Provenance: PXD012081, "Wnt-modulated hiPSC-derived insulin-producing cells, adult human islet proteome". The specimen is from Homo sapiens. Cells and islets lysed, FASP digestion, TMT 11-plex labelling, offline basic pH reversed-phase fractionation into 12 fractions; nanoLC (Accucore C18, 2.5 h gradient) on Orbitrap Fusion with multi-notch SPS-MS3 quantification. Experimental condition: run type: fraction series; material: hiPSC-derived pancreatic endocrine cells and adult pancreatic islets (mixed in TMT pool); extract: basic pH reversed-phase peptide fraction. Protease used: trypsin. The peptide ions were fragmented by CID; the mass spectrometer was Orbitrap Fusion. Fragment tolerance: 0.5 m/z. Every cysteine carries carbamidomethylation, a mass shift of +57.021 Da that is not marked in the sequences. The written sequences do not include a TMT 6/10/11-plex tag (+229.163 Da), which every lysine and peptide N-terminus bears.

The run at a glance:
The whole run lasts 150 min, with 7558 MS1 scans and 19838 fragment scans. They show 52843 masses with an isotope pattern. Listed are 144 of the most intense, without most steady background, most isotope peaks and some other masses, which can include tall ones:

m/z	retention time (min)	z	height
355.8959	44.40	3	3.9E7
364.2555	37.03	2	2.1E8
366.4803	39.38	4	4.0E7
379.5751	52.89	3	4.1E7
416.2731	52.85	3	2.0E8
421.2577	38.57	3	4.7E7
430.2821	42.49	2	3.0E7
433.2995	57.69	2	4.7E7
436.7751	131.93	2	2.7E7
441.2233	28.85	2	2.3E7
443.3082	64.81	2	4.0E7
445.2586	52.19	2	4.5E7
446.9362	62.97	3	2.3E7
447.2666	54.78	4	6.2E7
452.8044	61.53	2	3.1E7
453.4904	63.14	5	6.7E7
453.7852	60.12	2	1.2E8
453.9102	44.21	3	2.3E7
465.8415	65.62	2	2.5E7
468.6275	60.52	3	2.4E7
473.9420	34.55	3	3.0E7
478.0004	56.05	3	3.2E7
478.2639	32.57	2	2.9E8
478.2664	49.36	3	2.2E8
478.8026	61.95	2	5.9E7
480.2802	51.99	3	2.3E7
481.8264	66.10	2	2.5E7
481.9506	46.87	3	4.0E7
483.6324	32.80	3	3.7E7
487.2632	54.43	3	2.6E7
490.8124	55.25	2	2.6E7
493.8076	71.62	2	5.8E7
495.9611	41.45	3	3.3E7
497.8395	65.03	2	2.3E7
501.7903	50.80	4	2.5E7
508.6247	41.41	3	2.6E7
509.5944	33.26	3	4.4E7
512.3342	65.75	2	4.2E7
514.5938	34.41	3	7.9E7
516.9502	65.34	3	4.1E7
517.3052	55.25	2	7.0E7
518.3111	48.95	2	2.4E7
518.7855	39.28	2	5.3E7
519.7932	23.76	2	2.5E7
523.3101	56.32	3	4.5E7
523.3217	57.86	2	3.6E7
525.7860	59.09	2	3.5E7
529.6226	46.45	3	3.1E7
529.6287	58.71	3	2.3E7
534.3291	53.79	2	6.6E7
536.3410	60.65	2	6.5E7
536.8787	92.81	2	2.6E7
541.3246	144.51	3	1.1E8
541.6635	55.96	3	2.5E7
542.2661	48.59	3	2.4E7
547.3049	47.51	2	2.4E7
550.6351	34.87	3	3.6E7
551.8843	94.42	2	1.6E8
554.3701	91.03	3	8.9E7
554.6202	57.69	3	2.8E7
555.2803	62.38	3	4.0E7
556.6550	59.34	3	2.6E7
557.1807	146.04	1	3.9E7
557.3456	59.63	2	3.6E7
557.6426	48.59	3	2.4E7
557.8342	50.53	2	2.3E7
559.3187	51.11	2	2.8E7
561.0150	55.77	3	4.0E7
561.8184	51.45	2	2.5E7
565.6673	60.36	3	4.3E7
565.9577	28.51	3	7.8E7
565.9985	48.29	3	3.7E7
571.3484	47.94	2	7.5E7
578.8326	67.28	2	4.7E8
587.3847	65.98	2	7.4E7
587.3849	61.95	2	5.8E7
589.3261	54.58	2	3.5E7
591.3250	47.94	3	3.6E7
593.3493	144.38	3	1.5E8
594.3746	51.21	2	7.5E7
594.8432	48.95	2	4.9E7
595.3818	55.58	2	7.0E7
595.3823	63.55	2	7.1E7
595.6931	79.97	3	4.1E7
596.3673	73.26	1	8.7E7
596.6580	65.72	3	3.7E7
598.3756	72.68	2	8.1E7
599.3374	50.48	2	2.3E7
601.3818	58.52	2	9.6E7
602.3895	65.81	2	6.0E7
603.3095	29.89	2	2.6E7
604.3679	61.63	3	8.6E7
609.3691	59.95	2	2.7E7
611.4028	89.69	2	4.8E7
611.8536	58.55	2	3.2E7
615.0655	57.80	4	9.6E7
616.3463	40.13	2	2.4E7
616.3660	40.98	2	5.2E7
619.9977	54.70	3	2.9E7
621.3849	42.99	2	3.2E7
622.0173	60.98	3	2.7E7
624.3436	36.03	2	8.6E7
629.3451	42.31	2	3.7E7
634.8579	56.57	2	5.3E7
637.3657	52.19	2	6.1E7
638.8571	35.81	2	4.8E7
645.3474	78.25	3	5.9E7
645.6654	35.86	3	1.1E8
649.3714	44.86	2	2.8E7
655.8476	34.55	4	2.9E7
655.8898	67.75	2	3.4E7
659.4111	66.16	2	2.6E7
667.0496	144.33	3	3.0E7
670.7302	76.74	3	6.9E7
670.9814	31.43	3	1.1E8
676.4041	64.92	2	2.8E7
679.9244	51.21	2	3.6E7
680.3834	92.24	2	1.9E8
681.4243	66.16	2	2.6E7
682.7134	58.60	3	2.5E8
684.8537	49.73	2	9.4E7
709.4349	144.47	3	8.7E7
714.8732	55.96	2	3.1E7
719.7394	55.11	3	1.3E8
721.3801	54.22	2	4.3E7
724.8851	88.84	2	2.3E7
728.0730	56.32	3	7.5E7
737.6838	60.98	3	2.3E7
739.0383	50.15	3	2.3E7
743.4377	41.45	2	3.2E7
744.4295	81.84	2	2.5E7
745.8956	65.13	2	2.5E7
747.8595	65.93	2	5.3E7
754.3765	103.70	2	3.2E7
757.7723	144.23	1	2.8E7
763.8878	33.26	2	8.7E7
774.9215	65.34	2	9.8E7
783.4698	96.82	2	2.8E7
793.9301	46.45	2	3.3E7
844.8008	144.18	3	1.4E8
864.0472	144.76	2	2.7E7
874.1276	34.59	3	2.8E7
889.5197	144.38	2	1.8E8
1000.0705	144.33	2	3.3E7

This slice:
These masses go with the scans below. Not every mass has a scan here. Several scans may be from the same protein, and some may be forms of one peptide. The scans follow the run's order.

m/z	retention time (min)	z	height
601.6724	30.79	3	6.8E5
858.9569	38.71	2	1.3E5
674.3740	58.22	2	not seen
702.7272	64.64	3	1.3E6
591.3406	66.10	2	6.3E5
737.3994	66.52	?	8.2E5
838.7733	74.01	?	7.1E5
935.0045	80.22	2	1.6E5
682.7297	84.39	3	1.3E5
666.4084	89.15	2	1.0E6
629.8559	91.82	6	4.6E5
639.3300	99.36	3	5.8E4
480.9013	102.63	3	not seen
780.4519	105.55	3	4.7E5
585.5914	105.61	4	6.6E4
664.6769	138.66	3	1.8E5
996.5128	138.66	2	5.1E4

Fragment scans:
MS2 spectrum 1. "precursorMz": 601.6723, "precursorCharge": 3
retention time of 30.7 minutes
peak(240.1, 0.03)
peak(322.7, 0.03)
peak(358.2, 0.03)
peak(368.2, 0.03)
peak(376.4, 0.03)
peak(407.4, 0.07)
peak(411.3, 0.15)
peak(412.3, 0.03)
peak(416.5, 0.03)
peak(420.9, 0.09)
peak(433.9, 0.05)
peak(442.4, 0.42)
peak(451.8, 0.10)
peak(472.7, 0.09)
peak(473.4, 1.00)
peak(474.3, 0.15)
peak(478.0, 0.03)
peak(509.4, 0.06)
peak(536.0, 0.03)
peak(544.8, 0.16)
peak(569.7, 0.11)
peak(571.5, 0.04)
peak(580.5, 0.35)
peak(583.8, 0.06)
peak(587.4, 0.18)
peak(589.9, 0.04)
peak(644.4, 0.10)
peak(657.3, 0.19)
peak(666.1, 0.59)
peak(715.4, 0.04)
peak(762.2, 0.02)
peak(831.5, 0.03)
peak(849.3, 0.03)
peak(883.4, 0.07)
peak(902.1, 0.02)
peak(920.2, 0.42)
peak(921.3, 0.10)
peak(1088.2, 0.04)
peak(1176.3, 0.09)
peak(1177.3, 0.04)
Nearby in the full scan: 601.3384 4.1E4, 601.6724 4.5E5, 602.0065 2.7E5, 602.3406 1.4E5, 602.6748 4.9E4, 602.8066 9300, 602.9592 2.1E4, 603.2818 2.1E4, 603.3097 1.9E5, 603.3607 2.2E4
Suggested sequence: none found

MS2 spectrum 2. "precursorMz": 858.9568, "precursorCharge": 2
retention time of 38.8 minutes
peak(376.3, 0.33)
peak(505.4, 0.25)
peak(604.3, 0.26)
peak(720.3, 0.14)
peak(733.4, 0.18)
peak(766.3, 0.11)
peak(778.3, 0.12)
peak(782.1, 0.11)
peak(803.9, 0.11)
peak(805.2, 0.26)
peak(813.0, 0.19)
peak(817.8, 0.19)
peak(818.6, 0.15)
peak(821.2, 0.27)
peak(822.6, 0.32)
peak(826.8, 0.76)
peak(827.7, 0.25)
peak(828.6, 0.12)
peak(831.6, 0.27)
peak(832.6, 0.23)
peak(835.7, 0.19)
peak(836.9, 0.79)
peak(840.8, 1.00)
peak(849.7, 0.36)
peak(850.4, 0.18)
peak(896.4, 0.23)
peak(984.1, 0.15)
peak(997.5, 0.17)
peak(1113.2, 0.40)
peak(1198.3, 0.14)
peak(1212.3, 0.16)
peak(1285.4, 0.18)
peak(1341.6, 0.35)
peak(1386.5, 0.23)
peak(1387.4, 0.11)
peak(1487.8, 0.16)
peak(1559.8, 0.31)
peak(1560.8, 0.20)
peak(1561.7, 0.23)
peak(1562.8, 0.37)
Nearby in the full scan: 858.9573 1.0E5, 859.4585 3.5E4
Suggested sequence: not identified

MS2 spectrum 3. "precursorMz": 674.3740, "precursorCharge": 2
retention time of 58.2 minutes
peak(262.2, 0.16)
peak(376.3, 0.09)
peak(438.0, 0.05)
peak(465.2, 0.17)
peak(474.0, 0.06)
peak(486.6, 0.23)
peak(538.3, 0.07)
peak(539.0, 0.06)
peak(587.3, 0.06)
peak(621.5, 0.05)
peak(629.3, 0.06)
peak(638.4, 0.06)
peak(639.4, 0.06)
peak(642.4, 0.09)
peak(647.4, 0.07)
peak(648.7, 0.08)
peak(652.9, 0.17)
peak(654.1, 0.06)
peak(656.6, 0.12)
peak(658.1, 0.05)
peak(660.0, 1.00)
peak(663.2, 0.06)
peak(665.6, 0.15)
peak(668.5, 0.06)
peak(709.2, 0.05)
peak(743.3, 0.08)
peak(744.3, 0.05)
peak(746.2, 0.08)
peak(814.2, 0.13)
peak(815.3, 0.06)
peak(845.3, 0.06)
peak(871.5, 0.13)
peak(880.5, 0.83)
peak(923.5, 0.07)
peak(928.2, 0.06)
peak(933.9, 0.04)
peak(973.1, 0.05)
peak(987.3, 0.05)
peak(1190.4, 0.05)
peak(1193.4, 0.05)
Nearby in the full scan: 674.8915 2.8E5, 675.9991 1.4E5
Suggested sequence: MYGEYVK
Conf.: outside chance
Source protein: FYVE, RhoGEF and PH domain-containing protein 4 (FGD4, Q96M96) (or a close relative), if the peptide is right
Assigned peaks: parent-H2O++ at 665.6; y1 at 376.3; y3 at 638.4; a5 at 845.3

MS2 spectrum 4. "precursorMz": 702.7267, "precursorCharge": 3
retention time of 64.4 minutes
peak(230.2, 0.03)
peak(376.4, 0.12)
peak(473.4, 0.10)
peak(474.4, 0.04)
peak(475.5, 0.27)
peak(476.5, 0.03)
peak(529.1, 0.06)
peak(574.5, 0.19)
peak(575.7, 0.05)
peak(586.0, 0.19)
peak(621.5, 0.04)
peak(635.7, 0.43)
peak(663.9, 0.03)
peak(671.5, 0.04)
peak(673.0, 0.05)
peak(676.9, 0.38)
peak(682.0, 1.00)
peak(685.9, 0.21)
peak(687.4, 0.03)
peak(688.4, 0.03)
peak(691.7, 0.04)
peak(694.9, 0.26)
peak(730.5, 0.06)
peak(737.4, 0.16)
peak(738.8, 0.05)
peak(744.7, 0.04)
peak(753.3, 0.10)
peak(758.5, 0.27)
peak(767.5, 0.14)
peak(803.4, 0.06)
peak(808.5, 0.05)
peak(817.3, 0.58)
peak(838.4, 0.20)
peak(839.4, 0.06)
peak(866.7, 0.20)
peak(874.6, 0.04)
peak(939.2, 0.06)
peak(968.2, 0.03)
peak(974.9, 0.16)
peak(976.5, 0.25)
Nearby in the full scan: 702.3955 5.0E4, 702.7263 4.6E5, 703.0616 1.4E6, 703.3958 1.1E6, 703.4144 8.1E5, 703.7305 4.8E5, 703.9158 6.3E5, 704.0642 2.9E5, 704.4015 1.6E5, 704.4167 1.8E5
Suggested sequence: ENMAATNWKEPK
Conf.: probable
Source protein: Transformation/transcription domain-associated protein (TRRAP, Q9Y4A5)
Assigned peaks: b10++ or y10++ at 817.3; b8++ at 574.5; y1 at 376.4; y2 or b2 at 473.4; b9++ at 753.3; y6-H2O++ at 621.5; y11++ at 874.6

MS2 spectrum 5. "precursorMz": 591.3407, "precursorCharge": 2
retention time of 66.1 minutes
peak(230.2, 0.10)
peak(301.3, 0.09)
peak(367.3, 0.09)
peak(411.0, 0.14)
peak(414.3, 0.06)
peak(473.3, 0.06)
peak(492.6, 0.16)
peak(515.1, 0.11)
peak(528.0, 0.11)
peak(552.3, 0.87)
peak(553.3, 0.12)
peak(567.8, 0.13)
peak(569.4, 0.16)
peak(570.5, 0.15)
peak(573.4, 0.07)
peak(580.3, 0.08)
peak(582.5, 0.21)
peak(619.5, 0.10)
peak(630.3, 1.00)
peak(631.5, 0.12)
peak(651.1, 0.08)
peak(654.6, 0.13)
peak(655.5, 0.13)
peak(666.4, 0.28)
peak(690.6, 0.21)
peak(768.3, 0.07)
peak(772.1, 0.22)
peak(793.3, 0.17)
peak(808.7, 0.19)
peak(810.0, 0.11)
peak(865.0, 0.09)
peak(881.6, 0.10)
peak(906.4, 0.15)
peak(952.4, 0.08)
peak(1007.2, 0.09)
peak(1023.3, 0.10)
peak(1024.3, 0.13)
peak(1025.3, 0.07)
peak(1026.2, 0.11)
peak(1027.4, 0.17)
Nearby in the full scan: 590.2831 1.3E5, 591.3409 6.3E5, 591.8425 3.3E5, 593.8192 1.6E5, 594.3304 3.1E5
Suggested sequence: ALTDYITR
Conf.: secure
Source protein: A-kinase anchor protein 9 (AKAP9, Q99996)
Assigned peaks: b4 at 630.3; y4 at 552.3; parent-H2O++ at 582.5; b5 at 793.3; b6 at 906.4; y4 isotope at 553.3; b4 isotope at 631.5; b3 at 515.1; y7 at 881.6; b1 at 301.3; y6 at 768.3; b2 at 414.3

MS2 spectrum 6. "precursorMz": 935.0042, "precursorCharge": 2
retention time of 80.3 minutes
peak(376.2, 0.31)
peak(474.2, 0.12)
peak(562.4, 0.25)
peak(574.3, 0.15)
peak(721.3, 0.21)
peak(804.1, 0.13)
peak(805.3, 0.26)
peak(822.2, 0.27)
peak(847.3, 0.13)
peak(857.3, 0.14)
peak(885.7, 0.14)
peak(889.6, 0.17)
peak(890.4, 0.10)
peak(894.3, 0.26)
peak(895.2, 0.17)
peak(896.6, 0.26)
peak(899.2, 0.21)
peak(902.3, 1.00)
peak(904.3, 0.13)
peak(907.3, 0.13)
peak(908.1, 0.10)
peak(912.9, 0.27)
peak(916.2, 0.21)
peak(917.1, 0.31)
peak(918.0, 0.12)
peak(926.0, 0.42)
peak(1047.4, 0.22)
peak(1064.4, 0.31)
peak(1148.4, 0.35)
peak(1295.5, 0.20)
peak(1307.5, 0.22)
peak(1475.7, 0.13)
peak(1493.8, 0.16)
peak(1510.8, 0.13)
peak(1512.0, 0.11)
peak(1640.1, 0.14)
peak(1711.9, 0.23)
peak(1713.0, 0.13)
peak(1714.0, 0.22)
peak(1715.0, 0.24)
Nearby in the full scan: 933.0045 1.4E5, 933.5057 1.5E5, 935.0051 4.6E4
Suggested sequence: ENTFTIENESVK
Conf.: secure
Source protein: Elongator complex protein 2 (ELP2, Q6IA86)
Assigned peaks: parent-H2O++ at 926.0; y8 at 1148.4; y1 at 376.2; b7 at 1064.4; b5 at 822.2; y5 or b5-NH3 at 805.3; y3 at 562.4; b9 at 1307.5; y7 at 1047.4; b4 at 721.3; y9 at 1295.5; b11 or y11-NH3 at 1493.8; b3 at 574.3; a6 at 907.3; b5-H2O at 804.1; y11 at 1510.8; b11-H2O at 1475.7; y11 isotope at 1512.0

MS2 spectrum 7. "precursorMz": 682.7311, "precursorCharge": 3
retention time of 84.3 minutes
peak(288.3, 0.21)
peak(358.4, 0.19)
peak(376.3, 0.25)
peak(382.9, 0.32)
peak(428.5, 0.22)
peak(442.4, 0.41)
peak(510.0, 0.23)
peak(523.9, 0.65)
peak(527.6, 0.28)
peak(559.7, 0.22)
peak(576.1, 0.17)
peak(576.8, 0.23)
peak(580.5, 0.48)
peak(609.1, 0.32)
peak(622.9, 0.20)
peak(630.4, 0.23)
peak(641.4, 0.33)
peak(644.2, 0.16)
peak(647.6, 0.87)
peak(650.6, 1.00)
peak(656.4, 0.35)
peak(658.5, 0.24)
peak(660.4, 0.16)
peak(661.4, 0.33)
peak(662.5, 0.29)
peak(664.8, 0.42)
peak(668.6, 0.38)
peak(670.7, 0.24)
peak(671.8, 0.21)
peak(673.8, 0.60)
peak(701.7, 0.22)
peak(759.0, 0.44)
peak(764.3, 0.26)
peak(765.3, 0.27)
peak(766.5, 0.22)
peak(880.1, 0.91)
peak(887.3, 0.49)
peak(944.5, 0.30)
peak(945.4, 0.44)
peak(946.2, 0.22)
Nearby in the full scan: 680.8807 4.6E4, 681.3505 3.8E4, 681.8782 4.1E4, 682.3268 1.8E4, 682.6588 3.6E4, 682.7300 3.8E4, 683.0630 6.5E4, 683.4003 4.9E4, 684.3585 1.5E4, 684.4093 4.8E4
Suggested sequence: KQPAYLGGENLELR
Conf.: secure
Source protein: Chromodomain-helicase-DNA-binding protein 2 (CHD2, O14647)
Assigned peaks: b12++ at 880.1; b5++ at 523.9; y8 at 887.3; b6++ at 580.5; b10++ at 759.0; b4++ at 442.4; b7++ at 609.1; b9++ at 701.7; y2 at 288.3; b2++ at 358.4; y5 at 644.2

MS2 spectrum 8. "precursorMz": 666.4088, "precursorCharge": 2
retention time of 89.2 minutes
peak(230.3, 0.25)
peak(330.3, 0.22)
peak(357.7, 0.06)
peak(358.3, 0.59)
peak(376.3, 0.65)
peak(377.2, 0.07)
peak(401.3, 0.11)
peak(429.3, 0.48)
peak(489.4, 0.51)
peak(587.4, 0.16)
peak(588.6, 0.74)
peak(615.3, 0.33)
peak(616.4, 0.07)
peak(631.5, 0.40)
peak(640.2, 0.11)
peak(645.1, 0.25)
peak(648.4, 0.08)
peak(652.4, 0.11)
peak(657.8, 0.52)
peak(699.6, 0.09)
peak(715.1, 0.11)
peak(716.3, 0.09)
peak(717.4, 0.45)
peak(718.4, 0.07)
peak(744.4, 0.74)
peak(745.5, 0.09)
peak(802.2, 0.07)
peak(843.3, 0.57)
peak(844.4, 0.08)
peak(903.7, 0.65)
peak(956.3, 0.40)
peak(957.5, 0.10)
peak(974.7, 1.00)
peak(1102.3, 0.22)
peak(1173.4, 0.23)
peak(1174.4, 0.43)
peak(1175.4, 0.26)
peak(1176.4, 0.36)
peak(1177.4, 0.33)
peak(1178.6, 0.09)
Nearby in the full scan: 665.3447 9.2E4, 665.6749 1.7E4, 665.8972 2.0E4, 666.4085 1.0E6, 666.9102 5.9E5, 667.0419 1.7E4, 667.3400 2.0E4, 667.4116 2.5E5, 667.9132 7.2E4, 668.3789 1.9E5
Suggested sequence: QAWEVIK
Conf.: secure
Source protein: Transformation/transcription domain-associated protein (TRRAP, Q9Y4A5)
Assigned peaks: y6 at 974.7; y3 at 588.6; b4 at 744.4; y5 at 903.7; y1 at 376.3; b1 at 358.3; b5 at 843.3; parent-H2O++ at 657.8; y2 at 489.4; b2 at 429.3; y4 at 717.4; b6 at 956.3; b3 at 615.3; a1 at 330.3; a3 at 587.4; a2 at 401.3; b6 isotope at 957.5; y4-H2O at 699.6; b4 isotope at 745.5; b5 isotope at 844.4; y1 isotope at 377.2; y4 isotope at 718.4; b3 isotope at 616.4

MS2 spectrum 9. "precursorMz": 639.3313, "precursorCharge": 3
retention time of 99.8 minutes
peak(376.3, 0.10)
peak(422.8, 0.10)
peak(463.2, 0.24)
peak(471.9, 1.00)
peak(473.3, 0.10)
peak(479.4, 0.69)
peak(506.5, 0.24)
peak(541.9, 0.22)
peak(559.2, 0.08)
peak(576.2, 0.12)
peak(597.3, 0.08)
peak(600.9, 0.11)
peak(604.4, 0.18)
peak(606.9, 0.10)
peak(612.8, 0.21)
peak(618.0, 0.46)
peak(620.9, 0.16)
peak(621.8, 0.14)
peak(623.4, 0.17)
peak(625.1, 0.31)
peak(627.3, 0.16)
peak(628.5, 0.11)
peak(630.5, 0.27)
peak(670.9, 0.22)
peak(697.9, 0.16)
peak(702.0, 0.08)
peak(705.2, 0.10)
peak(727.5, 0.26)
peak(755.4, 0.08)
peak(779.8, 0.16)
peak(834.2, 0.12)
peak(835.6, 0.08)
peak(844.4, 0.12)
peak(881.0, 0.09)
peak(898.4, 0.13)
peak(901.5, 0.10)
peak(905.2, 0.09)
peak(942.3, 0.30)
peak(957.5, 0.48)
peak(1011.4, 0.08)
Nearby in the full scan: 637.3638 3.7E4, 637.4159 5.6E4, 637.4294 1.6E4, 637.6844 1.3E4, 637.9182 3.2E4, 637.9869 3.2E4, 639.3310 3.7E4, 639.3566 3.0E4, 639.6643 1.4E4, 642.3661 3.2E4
Suggested sequence: LGPGQSEIAEELCQR
Conf.: secure
Source protein: Myomegalin (PDE4DIP, Q5VU43)
Assigned peaks: b3-H2O at 479.4; y10++ at 618.0; b12++ at 727.5; b8++ at 506.5; y3 at 463.2; b11++ at 670.9; b9++ at 541.9; b7 at 898.4; y4 at 576.2; y6 at 834.2; y5 at 705.2; y7 at 905.2; y4-NH3 at 559.2; b8 at 1011.4; b10-H2O++ at 597.3

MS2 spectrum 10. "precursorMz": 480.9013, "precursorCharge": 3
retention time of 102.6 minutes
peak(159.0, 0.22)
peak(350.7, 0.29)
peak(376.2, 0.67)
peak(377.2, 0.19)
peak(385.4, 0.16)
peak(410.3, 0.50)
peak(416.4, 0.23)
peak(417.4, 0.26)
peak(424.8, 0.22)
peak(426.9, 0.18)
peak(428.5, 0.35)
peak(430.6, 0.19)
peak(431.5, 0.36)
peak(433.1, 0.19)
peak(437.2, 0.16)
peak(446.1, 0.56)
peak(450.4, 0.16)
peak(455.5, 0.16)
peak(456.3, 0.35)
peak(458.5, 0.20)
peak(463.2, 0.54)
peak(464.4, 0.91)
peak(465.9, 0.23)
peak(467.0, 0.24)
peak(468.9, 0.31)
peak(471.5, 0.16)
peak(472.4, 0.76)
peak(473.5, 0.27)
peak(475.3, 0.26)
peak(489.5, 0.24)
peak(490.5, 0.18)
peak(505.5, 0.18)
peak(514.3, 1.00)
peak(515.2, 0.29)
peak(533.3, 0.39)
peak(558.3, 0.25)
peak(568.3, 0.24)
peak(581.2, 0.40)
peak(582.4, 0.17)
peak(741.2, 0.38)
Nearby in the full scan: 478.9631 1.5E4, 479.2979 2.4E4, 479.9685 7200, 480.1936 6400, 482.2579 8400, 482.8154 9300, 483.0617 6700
Suggested sequence: FHWCCFVR
Conf.: probable
Source protein: Protein Wnt-5b (WNT5B, Q9H1J7)
Assigned peaks: b2 at 514.3; y6++ at 464.4; y4 at 581.2; y5 at 741.2; b3++ at 350.7; b2 isotope at 515.2; imm W at 159.0; b4++ at 430.6; y4 isotope at 582.4

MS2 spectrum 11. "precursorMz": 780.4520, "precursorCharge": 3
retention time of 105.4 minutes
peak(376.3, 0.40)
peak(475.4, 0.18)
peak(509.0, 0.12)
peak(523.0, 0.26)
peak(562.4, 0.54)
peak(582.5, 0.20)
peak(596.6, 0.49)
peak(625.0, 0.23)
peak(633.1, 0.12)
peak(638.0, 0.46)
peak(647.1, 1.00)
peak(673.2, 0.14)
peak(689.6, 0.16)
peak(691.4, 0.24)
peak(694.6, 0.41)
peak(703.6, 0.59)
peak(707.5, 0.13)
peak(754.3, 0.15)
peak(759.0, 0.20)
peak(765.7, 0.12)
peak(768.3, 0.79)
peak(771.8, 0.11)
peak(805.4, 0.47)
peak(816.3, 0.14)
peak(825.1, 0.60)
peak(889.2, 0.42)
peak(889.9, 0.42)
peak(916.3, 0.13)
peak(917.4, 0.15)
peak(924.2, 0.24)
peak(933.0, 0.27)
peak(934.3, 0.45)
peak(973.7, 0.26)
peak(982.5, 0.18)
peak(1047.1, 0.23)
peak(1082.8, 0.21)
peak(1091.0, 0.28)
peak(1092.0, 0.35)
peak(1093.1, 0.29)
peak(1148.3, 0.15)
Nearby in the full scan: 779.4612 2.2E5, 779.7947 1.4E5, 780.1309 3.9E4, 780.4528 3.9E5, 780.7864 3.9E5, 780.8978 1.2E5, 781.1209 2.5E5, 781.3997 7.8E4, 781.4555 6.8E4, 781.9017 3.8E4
Suggested sequence: LKENTFTIENESVK
Conf.: secure
Source protein: Elongator complex protein 2 (ELP2, Q6IA86)
Assigned peaks: b7++ at 647.1; b9++ at 768.3; b10++ at 825.1; b8++ at 703.6; y3 at 562.4; b6++ at 596.6; y5 at 805.4; b7-H2O++ at 638.0; y6 at 934.3; b11++ at 889.2; b8-H2O++ at 694.6; y1 at 376.3; b12++ at 933.0; b5++ at 523.0; b13-H2O++ at 973.7; b12-H2O++ at 924.2; y4 at 691.4; b9-H2O++ at 759.0; y2 at 475.4; b13++ at 982.5; y6-NH3 at 917.4

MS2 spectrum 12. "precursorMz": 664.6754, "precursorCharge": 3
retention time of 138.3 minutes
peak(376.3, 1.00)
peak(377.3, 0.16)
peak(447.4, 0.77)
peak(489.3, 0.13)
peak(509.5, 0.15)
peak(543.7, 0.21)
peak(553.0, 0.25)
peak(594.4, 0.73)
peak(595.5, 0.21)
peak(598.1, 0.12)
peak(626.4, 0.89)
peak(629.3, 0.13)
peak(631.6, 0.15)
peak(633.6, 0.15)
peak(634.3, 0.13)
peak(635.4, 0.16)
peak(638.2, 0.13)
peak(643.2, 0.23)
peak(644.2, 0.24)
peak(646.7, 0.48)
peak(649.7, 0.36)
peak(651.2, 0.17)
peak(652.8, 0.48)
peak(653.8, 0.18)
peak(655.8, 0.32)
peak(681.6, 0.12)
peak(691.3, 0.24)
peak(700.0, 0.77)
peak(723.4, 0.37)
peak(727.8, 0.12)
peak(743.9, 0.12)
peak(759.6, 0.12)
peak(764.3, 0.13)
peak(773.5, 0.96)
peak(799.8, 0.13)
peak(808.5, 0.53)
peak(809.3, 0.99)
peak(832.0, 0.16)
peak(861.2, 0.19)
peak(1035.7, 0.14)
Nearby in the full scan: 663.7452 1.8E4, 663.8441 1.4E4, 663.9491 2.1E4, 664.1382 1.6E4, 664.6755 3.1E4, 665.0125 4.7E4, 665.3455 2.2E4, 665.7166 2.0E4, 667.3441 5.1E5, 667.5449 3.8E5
Suggested sequence: SLMDNASSSFEFAK
Conf.: probable
Source protein: Intraflagellar transport protein 56 (IFT56, A0AVF1)
Assigned peaks: y1 at 376.3; b13++ at 809.3; b12++ at 773.5; b10-H2O++ at 626.4; y2 at 447.4; b11++ at 700.0; y3 at 594.4; y4 at 723.4; b9-H2O++ at 553.0; y3 isotope at 595.5; b10++ at 635.4; y1 isotope at 377.3; b8-H2O++ at 509.5; b12-H2O++ at 764.3

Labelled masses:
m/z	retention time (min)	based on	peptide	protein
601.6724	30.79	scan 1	unknown	-
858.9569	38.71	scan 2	unknown	-
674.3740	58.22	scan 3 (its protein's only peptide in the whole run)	MYGEYVK (only a guess)	FGD4 (or a close relative), if the peptide is right (rests on one peptide)
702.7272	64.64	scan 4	ENMAATNWKEPK	TRRAP
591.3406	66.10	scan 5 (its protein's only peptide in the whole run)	ALTDYITR	AKAP9 (rests on one peptide)
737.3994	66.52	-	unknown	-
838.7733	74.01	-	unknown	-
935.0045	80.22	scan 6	ENTFTIENESVK	ELP2
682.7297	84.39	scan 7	KQPAYLGGENLELR	CHD2
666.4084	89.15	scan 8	QAWEVIK	TRRAP
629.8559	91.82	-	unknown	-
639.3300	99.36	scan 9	LGPGQSEIAEELCQR	PDE4DIP
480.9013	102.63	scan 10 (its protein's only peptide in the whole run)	FHWCCFVR	WNT5B (rests on one peptide)
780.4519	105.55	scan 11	LKENTFTIENESVK	ELP2
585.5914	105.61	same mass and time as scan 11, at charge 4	LKENTFTIENESVK	ELP2
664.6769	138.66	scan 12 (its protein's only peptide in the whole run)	SLMDNASSSFEFAK	IFT56 (rests on one peptide)
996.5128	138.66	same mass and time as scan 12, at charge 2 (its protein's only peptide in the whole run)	SLMDNASSSFEFAK	IFT56 (rests on one peptide)

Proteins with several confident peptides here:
- Scans 4 and 8: 2 peptides of Transformation/transcription domain-associated protein (TRRAP, Q9Y4A5). These scans cover residues 962-968 and 1683-1694 of its 3859 residues.
- Scans 6 and 11: 2 peptides of Elongator complex protein 2 (ELP2, Q6IA86). These scans cover residues 255-268 of its 826 residues.